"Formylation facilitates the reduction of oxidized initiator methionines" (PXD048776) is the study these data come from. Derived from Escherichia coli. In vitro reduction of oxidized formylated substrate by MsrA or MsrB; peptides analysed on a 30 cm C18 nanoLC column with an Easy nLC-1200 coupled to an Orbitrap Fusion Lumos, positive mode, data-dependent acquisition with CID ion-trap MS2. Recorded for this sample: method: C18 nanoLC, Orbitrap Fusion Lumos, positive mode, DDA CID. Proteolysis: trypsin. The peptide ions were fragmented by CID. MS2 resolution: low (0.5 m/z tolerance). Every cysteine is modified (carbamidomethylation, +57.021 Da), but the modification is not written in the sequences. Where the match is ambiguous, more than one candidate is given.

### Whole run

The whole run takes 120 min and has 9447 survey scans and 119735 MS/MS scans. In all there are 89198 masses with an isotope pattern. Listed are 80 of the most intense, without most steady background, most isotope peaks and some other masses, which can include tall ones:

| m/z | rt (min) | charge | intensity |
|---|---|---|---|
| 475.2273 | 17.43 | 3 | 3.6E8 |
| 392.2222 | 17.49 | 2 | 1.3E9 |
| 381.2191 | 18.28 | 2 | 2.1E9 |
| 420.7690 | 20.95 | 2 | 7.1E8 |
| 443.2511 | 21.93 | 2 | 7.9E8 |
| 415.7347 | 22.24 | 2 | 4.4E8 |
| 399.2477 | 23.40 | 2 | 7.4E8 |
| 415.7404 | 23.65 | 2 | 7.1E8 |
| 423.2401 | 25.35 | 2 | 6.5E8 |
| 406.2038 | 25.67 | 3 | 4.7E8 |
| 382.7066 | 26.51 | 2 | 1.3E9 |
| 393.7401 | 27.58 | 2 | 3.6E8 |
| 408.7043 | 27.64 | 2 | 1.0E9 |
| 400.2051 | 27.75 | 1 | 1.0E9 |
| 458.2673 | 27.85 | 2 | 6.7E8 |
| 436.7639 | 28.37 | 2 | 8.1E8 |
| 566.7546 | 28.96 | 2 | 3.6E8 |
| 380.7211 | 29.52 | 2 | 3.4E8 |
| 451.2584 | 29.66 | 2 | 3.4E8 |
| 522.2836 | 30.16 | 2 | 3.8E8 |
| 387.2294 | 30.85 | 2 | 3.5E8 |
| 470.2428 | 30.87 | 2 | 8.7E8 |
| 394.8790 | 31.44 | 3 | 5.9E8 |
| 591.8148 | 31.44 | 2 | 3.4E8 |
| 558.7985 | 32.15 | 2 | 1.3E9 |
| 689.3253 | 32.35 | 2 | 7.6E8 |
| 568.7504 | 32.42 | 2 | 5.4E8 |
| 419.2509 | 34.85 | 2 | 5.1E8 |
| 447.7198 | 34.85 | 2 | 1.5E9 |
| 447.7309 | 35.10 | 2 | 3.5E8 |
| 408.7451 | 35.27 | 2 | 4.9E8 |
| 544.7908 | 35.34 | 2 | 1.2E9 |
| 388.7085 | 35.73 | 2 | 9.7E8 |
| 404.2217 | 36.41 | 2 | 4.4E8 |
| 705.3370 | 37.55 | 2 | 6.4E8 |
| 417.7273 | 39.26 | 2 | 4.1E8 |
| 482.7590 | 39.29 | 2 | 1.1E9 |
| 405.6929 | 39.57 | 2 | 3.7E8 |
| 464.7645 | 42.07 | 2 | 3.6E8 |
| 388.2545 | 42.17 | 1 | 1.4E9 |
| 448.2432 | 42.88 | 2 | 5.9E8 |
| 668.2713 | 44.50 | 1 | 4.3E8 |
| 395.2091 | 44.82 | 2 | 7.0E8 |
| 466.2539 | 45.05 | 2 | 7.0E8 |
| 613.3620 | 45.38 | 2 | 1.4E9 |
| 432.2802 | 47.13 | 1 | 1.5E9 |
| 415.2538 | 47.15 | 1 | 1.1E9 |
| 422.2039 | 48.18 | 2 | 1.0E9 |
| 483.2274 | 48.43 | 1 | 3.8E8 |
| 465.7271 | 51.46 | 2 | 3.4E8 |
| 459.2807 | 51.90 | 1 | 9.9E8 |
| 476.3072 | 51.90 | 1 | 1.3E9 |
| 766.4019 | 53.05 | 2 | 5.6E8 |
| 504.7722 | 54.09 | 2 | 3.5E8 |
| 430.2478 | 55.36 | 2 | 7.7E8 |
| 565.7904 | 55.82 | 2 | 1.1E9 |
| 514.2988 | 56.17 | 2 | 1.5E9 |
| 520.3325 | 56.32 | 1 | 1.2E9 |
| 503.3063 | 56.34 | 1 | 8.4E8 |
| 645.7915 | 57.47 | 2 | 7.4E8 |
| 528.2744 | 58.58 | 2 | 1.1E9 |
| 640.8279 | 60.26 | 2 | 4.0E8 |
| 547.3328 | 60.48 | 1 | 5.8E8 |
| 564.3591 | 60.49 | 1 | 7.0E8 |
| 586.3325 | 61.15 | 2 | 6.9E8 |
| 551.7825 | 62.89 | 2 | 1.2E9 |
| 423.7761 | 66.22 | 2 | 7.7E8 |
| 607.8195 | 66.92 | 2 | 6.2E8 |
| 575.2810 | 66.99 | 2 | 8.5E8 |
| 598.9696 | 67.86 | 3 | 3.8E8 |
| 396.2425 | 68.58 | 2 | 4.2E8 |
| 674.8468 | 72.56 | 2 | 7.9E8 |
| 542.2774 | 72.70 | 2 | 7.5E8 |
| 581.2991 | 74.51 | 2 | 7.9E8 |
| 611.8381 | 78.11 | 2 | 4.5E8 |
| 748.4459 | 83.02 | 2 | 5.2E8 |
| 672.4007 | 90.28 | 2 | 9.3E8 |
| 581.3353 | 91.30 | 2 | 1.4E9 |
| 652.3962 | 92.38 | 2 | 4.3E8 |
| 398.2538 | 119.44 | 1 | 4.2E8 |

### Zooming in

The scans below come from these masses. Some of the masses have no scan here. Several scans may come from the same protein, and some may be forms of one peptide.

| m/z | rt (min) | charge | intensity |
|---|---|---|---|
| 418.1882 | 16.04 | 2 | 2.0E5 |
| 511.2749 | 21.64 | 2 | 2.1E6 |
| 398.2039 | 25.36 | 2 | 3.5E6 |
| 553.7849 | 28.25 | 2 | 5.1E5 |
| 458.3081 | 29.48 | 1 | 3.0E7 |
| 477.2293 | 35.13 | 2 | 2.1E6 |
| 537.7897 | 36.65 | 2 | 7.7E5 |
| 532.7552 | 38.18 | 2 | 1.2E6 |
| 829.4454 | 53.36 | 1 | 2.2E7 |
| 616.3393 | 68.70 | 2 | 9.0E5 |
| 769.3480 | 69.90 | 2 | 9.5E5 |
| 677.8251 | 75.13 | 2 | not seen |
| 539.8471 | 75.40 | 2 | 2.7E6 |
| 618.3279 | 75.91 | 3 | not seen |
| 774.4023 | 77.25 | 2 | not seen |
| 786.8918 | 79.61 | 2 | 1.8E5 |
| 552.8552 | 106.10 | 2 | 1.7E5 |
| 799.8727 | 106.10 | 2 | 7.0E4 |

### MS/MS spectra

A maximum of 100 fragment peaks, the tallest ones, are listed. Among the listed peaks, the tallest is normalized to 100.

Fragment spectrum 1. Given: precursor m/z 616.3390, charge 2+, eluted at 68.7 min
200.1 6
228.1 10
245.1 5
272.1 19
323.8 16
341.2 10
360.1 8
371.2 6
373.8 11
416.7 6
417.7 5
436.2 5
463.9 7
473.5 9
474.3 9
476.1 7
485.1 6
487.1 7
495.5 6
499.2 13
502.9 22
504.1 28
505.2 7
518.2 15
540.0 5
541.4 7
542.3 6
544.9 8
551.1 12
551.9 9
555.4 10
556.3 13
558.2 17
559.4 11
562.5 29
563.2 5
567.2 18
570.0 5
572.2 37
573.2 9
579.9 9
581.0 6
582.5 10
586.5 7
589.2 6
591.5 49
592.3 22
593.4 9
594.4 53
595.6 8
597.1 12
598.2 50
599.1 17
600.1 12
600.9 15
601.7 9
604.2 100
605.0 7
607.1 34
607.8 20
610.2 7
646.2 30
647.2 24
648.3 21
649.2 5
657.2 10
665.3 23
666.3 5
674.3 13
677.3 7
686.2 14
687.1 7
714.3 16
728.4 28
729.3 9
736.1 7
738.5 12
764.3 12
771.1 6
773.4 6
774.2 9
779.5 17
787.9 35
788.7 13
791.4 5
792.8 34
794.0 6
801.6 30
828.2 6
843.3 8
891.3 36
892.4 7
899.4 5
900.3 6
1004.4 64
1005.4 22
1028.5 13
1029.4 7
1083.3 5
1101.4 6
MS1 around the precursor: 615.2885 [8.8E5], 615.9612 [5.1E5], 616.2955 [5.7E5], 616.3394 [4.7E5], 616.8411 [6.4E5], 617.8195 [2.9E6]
Top candidate: NILM[Dioxidation]IGPTGVGK - 90%
Protein: ATP-dependent protease ATPase subunit HslU (hslU, P0A6H6)
Fragment annotation:
1004.4	y10
598.2	y7-NH3
891.3	y9
607.1	precursor-H2O^2+
646.2	a6
504.1	b4
728.4	y8
502.9	y10^2+
1005.4	y10 iso1
558.2	y6
674.3	b6
1028.5	b10
657.2	b6-NH3
228.1	b2
341.2	b3
729.3	y8 iso1
360.1	y4
476.1	a4
892.4	y9 iso1
505.2	b4 iso1
1029.4	b10 iso1
487.1	b4-NH3
200.1	a2
589.2	a5

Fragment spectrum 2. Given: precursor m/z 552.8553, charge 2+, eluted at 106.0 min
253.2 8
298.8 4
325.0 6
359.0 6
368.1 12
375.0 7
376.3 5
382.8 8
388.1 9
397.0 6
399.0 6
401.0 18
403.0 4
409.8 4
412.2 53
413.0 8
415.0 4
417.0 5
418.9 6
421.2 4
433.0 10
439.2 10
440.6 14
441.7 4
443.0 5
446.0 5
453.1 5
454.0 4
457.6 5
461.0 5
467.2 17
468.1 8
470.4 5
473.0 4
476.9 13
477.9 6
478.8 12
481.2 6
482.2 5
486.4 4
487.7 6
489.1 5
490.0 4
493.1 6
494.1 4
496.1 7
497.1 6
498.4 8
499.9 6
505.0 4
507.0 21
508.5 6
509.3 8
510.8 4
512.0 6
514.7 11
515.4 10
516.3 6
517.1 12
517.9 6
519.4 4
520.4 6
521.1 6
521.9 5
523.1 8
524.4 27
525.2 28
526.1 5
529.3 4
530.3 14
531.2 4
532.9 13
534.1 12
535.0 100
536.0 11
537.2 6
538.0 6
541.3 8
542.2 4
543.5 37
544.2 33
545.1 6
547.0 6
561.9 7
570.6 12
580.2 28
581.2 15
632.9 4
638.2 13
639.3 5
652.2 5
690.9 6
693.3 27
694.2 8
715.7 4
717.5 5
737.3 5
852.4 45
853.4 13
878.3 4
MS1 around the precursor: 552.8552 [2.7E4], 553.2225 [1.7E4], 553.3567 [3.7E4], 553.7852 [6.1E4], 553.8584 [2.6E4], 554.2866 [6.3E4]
Top candidate: [Delta:H(2)C(2)]-ILDVLIPPAK - 85%; another sequence or form - 15%
Protein: ATP-dependent protease ATPase subunit HslU (hslU, P0A6H6)
Fragment annotation:
412.2	y4
852.4	y8
543.5	precursor-H2O^2+
580.2	b5
525.2	y5
693.3	b6
467.2	b4
638.2	y6
853.4	y8 iso1
368.1	b3
439.2	a4
413.0	y4 iso1
694.2	b6 iso1
639.3	y6 iso1
526.1	y5 iso1

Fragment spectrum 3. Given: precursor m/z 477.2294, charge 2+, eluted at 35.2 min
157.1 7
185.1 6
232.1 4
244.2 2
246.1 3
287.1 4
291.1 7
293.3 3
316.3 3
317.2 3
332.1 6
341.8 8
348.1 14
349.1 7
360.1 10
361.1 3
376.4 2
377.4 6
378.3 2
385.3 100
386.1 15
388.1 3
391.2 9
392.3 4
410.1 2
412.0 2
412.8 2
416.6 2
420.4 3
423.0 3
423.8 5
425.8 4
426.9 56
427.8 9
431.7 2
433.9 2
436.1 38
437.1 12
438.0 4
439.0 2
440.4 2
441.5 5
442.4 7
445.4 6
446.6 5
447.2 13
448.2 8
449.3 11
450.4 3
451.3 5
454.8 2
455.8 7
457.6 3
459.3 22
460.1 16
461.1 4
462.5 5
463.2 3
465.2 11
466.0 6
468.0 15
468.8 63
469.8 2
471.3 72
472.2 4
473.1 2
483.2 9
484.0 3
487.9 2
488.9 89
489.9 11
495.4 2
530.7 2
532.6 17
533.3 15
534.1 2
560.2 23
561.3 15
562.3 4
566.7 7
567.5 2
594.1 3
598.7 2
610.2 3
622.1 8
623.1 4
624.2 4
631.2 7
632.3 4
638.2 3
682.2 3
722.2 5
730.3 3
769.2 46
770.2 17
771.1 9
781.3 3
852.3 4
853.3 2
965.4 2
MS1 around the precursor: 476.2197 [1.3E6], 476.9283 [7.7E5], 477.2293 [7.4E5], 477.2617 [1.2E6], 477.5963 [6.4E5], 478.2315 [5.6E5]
Top candidate: AIFM[Oxidation]DQGR - 90%
Protein: L-cystine transport system ATP-binding protein TcyN (tcyN, P37774)
Fragment annotation:
385.3	y6^2+
769.2	y6
770.2	y6 iso1
468.0	precursor-H2O^2+
360.1	y3
622.1	y5
185.1	b2
332.1	b3
623.1	y5 iso1
232.1	y2
594.1	b5
361.1	y3 iso1

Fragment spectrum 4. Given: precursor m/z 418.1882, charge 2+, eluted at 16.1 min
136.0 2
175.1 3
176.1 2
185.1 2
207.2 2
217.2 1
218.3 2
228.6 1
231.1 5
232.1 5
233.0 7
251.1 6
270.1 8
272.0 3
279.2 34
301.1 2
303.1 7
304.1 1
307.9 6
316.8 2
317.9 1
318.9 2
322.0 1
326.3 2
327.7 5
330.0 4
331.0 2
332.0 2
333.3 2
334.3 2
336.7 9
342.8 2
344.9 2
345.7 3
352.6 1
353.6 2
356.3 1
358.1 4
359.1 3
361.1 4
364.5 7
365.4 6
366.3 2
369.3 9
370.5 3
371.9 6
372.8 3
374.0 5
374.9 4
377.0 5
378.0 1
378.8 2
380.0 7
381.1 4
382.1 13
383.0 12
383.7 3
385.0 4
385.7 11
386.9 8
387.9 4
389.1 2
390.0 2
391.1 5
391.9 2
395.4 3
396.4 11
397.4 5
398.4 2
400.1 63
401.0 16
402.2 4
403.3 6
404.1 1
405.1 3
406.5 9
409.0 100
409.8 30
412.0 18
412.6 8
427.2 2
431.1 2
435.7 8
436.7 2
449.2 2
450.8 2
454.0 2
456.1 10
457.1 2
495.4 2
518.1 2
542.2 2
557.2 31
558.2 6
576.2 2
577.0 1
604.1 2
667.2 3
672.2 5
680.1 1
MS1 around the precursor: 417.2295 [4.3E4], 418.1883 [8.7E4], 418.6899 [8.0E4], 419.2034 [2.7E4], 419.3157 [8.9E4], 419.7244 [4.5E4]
Top candidate: YDTSHGR - 90%
Protein: D-erythrose-4-phosphate dehydrogenase (epd, P0A9B8)
Fragment annotation:
409.0	precursor-H2O^2+
279.2	b2 or y5^2+
557.2	y5
456.1	y4
369.3	y3
336.7	y6^2+
380.0	b3
251.1	a2
558.2	y5 iso1
672.2	y6
370.5	y3 iso1
175.1	y1
457.1	y4 iso1

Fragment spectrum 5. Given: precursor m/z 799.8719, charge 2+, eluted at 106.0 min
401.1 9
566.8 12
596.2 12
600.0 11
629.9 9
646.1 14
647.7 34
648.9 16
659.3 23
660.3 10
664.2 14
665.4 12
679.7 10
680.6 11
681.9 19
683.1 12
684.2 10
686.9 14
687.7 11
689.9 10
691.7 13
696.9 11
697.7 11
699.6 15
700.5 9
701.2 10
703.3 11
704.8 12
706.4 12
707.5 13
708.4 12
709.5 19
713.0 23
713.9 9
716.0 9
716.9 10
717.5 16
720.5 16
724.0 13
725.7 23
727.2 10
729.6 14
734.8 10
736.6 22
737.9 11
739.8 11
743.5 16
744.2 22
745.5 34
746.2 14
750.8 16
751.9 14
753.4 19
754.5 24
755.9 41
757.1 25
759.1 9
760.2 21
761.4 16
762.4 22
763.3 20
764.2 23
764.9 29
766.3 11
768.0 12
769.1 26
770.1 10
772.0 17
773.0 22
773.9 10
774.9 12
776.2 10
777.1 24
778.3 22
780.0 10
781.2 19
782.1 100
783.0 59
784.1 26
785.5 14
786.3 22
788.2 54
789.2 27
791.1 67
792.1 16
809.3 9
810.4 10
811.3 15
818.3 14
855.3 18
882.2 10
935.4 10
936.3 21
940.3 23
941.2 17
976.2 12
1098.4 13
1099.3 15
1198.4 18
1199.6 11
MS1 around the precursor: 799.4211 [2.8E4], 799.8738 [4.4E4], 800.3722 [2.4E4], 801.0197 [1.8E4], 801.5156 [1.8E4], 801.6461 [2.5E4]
Top candidate: unknown

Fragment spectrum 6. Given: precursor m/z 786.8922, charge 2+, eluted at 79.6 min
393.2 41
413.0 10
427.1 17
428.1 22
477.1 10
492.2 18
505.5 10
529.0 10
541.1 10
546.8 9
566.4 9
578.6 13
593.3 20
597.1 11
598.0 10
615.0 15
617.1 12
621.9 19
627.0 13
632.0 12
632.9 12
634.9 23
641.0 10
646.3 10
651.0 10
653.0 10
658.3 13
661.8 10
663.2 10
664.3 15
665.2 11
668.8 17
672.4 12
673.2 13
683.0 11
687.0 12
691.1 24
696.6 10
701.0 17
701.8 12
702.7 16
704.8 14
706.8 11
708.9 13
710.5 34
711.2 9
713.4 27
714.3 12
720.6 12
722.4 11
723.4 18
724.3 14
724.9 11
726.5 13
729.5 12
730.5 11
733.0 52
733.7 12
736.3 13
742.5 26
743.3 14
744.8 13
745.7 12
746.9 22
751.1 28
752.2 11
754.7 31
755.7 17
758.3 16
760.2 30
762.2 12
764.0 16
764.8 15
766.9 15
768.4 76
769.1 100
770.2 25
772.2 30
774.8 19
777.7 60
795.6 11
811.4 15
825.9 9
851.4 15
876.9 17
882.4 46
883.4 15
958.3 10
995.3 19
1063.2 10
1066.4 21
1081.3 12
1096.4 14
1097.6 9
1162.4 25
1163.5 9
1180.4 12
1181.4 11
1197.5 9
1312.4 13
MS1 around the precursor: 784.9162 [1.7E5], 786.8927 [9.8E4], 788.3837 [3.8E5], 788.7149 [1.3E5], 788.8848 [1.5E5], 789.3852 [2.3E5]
Top candidate: M[Oxidation]LDTTLAM[Oxidation]ATVAFR - 99%
Protein: D-erythrose-4-phosphate dehydrogenase (epd, P0A9B8)
Fragment annotation:
777.7	precursor-H2O^2+
882.4	y8
393.2	y3
593.3	y5
492.2	y4
664.3	y6
811.4	y7
883.4	y8 iso1
673.2	b6-H2O
1081.3	b10
1180.4	b11
1181.4	b11 iso1
477.1	b4
1197.5	y11

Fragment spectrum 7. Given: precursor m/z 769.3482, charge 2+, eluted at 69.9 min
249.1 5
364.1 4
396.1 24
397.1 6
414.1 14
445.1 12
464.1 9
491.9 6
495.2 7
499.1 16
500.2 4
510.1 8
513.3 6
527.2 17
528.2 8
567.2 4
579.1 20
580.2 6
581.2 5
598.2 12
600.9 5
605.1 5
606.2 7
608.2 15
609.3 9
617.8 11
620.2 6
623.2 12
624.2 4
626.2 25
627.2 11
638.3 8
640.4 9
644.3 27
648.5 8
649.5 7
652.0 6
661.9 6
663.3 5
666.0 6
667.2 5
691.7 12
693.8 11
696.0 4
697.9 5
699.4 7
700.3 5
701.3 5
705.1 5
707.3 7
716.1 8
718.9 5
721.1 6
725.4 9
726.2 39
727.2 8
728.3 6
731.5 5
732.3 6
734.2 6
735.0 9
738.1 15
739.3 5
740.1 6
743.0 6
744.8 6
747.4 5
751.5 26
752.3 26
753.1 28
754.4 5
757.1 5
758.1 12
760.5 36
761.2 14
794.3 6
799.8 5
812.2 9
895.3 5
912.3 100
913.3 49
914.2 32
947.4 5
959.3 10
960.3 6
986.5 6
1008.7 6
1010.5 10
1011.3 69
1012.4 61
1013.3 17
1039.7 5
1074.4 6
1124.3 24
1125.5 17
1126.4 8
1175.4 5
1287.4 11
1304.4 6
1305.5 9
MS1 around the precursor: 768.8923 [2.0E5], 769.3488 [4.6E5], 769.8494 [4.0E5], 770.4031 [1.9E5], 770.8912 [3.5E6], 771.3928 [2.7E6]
Top candidate: YSYIVWM[Oxidation]DTESK - 99%
Protein: Sigma-E factor regulatory protein RseB (rseB, P0AFY0)
Fragment annotation:
912.3	y7
1011.3	y8
913.3	y7 iso1
726.2	y6
760.5	precursor-H2O^2+
644.3	y10^2+
626.2	b5
396.1	b3-H2O
1124.3	y9
579.1	y5
1125.5	y9 iso1
527.2	b4
499.1	a4
608.2	b5-H2O
414.1	b3
598.2	a5
1287.4	y10
627.2	b5 iso1
959.3	b7
464.1	y4
812.2	b6
510.1	b4-NH3
727.2	y6 iso1
960.3	b7 iso1
1074.4	b8
580.2	y5 iso1
1304.4	b10
794.3	b6-H2O
1175.4	b9
895.3	y7-NH3

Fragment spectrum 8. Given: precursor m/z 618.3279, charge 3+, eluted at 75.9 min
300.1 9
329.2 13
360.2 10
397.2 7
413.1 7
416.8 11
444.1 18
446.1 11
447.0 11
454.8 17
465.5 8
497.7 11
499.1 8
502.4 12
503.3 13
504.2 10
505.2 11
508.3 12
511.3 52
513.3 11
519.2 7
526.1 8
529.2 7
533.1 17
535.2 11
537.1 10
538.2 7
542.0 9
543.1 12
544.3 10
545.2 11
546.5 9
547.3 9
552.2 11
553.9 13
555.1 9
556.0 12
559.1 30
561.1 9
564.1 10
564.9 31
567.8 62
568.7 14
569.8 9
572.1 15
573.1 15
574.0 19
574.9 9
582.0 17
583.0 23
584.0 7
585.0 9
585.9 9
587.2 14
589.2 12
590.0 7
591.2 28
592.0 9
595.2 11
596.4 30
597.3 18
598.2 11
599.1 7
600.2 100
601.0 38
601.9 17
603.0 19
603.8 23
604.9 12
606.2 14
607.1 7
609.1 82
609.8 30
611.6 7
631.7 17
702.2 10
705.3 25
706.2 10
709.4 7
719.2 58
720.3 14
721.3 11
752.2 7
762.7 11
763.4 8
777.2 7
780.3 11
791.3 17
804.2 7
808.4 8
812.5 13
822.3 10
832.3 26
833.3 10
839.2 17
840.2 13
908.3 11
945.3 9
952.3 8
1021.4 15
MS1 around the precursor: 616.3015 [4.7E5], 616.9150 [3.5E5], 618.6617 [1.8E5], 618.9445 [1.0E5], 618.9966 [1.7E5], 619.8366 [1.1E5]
Top candidate: LDNRPLAQLLQM[Oxidation]DGPR - 99%
Protein: Sigma-E factor regulatory protein RseB (rseB, P0AFY0)
Fragment annotation:
567.8	b10^2+
719.2	y6
511.3	b9^2+
591.2	y5
832.3	y7
705.3	b12^2+
444.1	y4
454.8	b8^2+
791.3	b14^2+
1021.4	b9
720.3	y6 iso1
329.2	y3
908.3	b8
780.3	b7
702.2	y6-NH3
833.3	y7 iso1
945.3	y8
592.0	y5 iso1
499.1	b4
709.4	b6

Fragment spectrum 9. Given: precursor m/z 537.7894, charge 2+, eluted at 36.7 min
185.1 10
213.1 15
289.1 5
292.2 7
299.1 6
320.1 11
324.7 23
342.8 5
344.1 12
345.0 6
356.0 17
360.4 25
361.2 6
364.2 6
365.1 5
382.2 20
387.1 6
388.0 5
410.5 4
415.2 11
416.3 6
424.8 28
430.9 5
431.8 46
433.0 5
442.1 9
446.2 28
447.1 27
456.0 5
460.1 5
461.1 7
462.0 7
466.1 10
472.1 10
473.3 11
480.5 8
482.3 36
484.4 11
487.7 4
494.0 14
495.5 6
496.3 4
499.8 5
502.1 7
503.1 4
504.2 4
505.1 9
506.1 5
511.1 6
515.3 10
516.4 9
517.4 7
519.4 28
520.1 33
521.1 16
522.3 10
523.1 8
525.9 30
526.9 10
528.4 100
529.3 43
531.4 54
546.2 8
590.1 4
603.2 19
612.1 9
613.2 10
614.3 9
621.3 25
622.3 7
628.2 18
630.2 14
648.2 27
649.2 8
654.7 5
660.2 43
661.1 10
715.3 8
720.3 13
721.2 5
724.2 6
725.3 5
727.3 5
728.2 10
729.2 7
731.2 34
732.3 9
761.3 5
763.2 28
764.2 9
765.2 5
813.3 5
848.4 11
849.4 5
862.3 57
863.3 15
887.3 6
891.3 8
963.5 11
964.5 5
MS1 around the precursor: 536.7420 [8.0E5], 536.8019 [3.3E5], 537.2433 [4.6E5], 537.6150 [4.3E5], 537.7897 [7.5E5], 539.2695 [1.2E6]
Top candidate: LVMAGGVSANR - 99%
Protein: tRNA N6-adenosine threonylcarbamoyltransferase (tsaD, P05852)
Fragment annotation:
528.4	precursor-H2O^2+
862.3	y9
431.8	y9^2+
660.2	y7
731.2	y8
447.1	y4
603.2	y6
628.2	b7
863.3	y9 iso1
213.1	b2
344.1	b3
415.2	b4
472.1	b5
661.1	y7 iso1
185.1	a2
732.3	y8 iso1
546.2	y5
715.3	b8
387.1	a4
289.1	y2

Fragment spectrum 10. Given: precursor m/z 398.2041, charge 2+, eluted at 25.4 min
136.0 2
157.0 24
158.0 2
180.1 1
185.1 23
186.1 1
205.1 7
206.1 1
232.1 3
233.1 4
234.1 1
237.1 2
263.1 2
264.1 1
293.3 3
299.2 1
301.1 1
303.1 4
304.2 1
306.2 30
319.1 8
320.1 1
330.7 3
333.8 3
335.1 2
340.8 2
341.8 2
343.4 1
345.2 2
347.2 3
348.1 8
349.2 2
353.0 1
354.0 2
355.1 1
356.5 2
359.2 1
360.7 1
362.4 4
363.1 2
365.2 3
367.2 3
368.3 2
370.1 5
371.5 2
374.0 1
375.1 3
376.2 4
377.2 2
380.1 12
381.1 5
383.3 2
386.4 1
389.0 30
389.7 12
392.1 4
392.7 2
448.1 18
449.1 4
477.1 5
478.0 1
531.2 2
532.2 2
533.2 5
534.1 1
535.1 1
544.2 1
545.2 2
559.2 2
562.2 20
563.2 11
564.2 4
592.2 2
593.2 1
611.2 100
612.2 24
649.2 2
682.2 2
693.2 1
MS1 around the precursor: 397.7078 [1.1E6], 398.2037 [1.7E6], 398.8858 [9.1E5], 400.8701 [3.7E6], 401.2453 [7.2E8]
Top candidate: ALYESGR - 99%
Protein: D-erythrose-4-phosphate dehydrogenase (epd, P0A9B8) (or a close relative)
Fragment annotation:
611.2	y5
389.0	precursor-H2O^2+
306.2	y5^2+
612.2	y5 iso1
157.0	a2 or y1-H2O
185.1	b2
448.1	y4
348.1	b3
319.1	y3
477.1	b4
449.1	y4 iso1
564.2	b5
232.1	y2
478.0	b4 iso1

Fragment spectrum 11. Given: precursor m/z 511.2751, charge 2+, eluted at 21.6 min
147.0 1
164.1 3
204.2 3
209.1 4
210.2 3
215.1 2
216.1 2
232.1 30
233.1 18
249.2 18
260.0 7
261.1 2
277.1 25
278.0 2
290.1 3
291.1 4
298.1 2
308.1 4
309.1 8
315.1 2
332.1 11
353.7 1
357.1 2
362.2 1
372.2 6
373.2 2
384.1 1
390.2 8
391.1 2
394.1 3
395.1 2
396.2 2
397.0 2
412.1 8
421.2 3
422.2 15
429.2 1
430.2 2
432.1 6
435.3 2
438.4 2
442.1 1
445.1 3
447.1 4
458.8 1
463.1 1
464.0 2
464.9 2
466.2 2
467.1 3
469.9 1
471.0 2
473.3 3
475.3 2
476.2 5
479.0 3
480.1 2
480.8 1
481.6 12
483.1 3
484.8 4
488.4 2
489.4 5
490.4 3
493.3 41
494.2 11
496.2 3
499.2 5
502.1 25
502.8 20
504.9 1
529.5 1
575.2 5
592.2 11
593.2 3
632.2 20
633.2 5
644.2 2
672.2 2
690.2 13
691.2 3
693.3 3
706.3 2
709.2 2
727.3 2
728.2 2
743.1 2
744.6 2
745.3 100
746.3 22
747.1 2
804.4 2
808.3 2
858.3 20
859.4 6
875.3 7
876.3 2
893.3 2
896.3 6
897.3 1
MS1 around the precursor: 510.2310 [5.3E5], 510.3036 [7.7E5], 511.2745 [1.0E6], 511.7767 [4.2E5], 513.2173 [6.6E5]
Top candidate: [Delta:H(2)C(2)]-HIIGQDNAK - 70%; another sequence or form - 30%
Protein: ATP-dependent protease ATPase subunit HslU (hslU, P0A6H6), if the peptide is right
Fragment annotation:
745.3	y7
502.1	precursor-H2O^2+
277.1	b2
746.3	y7 iso1
632.2	y6
858.3	y8
249.2	a2
690.2	b6
332.1	y3
390.2	b3
875.3	b8
372.2	b3-H2O
859.4	y8 iso1
633.2	y6 iso1
164.1	b1
691.2	b6 iso1
391.1	b3 iso1
315.1	y3-NH3
804.4	b7
876.3	b8 iso1
727.3	y7-H2O
373.2	b3-H2O iso1

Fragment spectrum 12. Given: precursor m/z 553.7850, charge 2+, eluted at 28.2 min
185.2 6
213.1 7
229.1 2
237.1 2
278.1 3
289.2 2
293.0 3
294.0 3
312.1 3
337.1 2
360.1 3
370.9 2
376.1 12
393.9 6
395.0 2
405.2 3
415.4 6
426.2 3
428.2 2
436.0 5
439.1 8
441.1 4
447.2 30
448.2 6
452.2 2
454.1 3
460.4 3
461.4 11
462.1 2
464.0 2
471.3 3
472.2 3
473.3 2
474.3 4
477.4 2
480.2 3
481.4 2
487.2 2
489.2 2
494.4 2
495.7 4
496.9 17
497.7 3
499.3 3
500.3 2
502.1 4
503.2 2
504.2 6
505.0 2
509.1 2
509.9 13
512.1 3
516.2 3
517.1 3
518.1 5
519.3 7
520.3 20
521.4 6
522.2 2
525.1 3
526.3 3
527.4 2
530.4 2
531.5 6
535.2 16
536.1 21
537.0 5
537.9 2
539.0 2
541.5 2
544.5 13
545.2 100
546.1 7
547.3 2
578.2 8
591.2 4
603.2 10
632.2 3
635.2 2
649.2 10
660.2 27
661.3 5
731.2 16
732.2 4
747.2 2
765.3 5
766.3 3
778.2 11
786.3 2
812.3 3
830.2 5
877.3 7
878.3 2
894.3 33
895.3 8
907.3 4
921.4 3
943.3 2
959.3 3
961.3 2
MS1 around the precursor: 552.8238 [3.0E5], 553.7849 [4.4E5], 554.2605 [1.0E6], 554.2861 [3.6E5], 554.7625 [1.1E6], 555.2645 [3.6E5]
Against scan 9, this peptide measures about 31.99 Da heavier. The peaks in common include scan 9's b2, y6 and y8. Shifted by that mass: scan 9's b3 to 376.1, b5 to 504.2, b8 to 747.2, y9 to 894.3.
Top candidate: LVM[Dioxidation]AGGVSANR - 90%
Protein: tRNA N6-adenosine threonylcarbamoyltransferase (tsaD, P05852)
Fragment annotation:
894.3	y9
447.2	y4 or b4
660.2	y7 or b7
731.2	y8
544.5	precursor-H2O^2+
376.1	b3
603.2	y6
895.3	y9 iso1
213.1	b2
877.3	y9-NH3
504.2	b5
732.2	y8 iso1
360.1	y3
505.0	b5 iso1
747.2	b8
878.3	y9-NH3 iso1

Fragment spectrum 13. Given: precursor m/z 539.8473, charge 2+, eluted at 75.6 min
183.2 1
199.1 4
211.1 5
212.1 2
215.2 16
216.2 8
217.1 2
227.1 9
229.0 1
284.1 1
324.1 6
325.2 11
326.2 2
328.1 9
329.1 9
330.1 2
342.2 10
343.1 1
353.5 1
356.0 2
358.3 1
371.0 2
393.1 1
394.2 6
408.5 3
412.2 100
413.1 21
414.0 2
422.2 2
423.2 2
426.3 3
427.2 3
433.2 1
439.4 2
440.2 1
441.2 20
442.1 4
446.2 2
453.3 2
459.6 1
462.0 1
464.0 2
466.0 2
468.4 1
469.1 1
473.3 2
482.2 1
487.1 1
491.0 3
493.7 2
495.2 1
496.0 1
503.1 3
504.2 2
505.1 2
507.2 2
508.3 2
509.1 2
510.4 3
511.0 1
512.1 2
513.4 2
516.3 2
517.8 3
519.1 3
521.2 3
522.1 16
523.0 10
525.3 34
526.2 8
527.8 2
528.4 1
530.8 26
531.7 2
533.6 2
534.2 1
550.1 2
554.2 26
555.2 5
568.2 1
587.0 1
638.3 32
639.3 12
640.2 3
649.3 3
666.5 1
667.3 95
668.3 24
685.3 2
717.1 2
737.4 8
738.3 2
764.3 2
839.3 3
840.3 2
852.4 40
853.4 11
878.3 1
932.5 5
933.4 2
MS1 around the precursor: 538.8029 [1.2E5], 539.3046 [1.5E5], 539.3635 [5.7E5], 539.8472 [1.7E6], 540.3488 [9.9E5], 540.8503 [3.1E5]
Compared with scan 2, the neutral mass is about 26.02 Da lighter. Shared peaks include scan 2's y4, y5, y6 and y8. Shifted by that mass: that scan's b3 to 342.2, b4 to 441.2, b5 to 554.2, b6 to 667.3.
Top candidate: ILDVLIPPAK - 99%
Protein: ATP-dependent protease ATPase subunit HslU (hslU, P0A6H6)
Fragment annotation:
412.2	y4
667.3	b6
852.4	y8
525.3	y5
638.3	y6
554.2	b5
530.8	precursor-H2O^2+
668.3	b6 iso1
441.2	b4
639.3	y6 iso1
853.4	y8 iso1
342.2	b3
227.1	b2
526.2	y5 iso1
737.4	y7
394.2	y4-H2O
324.1	b3-H2O
555.2	b5 iso1
932.5	b9
199.1	a2
442.1	b4 iso1
649.3	b6-H2O
738.3	y7 iso1
508.3	y5-NH3
933.4	b9 iso1

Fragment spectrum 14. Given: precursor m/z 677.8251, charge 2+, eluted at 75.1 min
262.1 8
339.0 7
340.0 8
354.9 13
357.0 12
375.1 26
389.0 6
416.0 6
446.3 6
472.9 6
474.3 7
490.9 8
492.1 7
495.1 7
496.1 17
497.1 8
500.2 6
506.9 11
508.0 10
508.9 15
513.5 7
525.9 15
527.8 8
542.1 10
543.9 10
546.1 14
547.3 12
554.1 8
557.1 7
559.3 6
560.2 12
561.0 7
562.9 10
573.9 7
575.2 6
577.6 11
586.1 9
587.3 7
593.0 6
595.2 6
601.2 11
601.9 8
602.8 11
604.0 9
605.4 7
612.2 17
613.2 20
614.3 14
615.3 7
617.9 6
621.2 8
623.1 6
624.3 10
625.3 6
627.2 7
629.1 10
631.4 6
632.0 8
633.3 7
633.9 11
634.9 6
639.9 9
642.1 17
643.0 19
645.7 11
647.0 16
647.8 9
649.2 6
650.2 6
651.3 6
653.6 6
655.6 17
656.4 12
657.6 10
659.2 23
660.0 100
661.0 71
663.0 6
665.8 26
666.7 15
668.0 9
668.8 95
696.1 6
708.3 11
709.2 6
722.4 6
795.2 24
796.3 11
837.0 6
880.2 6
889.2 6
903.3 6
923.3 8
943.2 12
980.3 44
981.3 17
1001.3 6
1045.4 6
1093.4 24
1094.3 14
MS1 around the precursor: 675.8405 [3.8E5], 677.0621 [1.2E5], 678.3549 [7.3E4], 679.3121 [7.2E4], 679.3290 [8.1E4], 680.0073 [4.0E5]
Top candidate: NFLGQSPDWYK - 99%
Protein: Na(+)/H(+) antiporter NhaB (nhaB, P0AFA8)
Fragment annotation:
668.8	precursor-H2O^2+
980.3	y8
375.1	b3
795.2	y6
1093.4	y9
496.1	y3
981.3	y8 iso1
1094.3	y9 iso1
560.2	b5
357.0	b3-H2O
708.3	y5
796.3	y6 iso1
542.1	b5-H2O
629.1	b6-H2O
262.1	b2
923.3	y7
1045.4	b9
709.2	y5 iso1

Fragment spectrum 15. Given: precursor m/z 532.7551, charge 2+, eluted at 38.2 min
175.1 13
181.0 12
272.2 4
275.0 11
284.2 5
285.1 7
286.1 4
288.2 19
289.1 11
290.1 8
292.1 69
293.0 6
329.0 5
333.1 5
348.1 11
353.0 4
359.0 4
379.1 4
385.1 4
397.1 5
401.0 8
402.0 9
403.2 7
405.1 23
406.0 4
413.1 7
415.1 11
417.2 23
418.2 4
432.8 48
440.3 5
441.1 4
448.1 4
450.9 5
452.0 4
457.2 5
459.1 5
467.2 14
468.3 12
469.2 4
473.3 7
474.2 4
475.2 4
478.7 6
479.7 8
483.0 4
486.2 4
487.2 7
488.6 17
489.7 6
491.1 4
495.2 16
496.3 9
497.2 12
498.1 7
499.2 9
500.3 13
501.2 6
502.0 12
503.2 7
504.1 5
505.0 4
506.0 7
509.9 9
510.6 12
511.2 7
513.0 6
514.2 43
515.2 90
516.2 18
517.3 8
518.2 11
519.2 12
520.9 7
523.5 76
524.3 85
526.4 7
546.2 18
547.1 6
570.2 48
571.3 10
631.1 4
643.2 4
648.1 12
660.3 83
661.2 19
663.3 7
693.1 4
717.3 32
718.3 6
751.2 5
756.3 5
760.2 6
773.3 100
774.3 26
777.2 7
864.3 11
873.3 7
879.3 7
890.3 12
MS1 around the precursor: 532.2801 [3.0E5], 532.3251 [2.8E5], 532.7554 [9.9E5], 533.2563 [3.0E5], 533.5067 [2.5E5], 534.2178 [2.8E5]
Top candidate: M[Dioxidation]QLNEELR - 75%; another sequence or form - 25%
Protein: ATP-dependent protease ATPase subunit HslU (hslU, P0A6H6), if the peptide is right
Fragment annotation:
773.3	y6
660.3	y5
523.5	precursor-H2O^2+
292.1	b2
774.3	y6 iso1
405.1	b3
417.2	y3
288.2	y2
661.2	y5 iso1
546.2	y4
175.1	y1
648.1	b5
519.2	b4
890.3	b7
275.0	b2-NH3
873.3	b7-NH3
777.2	b6
760.2	b6-NH3
547.1	y4 iso1
756.3	y6-NH3
418.2	y3 iso1
406.0	b3 iso1
631.1	b5-NH3

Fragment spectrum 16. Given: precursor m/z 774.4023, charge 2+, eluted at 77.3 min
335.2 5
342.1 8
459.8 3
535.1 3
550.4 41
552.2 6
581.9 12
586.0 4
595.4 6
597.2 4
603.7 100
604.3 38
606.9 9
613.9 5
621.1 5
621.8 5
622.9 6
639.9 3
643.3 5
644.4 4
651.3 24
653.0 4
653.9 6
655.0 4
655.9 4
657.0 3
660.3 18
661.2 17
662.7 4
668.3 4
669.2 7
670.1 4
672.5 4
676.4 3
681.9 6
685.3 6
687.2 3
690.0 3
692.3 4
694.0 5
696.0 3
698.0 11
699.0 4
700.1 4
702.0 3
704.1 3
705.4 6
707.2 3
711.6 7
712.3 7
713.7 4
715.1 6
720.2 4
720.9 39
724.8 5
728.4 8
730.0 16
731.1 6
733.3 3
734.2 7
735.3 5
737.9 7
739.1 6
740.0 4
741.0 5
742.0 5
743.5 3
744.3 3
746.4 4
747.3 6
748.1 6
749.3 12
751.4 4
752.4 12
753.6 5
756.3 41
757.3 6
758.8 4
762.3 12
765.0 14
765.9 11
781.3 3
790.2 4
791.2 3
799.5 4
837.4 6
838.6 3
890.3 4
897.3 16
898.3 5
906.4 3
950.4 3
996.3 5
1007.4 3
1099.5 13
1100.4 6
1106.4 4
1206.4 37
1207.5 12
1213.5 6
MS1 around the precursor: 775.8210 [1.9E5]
Top candidate: none found

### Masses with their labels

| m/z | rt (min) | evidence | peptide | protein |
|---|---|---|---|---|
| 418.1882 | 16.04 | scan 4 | YDTSHGR | epd |
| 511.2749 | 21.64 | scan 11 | [Delta:H(2)C(2)]-HIIGQDNAK (uncertain) | hslU, if the peptide is right |
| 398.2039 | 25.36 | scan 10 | ALYESGR | epd (or a close relative) |
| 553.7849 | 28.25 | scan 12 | LVM[Dioxidation]AGGVSANR | tsaD |
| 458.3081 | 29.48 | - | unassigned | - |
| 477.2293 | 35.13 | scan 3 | AIFM[Oxidation]DQGR | tcyN |
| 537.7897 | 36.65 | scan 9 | LVMAGGVSANR | tsaD |
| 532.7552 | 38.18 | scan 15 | M[Dioxidation]QLNEELR (uncertain) | hslU, if the peptide is right |
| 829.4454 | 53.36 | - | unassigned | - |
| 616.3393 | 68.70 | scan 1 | NILM[Dioxidation]IGPTGVGK | hslU |
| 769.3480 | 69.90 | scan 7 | YSYIVWM[Oxidation]DTESK | rseB |
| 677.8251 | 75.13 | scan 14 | NFLGQSPDWYK | nhaB |
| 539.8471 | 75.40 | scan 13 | ILDVLIPPAK | hslU |
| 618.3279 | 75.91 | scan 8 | LDNRPLAQLLQM[Oxidation]DGPR | rseB |
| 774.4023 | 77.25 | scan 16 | unassigned | - |
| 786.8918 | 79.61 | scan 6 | M[Oxidation]LDTTLAM[Oxidation]ATVAFR | epd |
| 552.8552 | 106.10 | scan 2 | [Delta:H(2)C(2)]-ILDVLIPPAK | hslU |
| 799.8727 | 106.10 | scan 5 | unassigned | - |

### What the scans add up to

- Scans 1, 2 and 13: 2 peptides of ATP-dependent protease ATPase subunit HslU (hslU, P0A6H6). These scans cover residues 52-63 and 131-140 of its 443 residues. Scans 11 and 15 may belong here too.
- Scans 4, 6 and 10: 3 peptides of D-erythrose-4-phosphate dehydrogenase (epd, P0A9B8). These scans cover residues 20-26, 50-56 and 326-339 of its 339 residues. 1 of the peptides could also come from a close relative.
- Scans 7 and 8: 2 peptides of Sigma-E factor regulatory protein RseB (rseB, P0AFY0). These scans cover residues 65-80 and 154-165 of its 318 residues.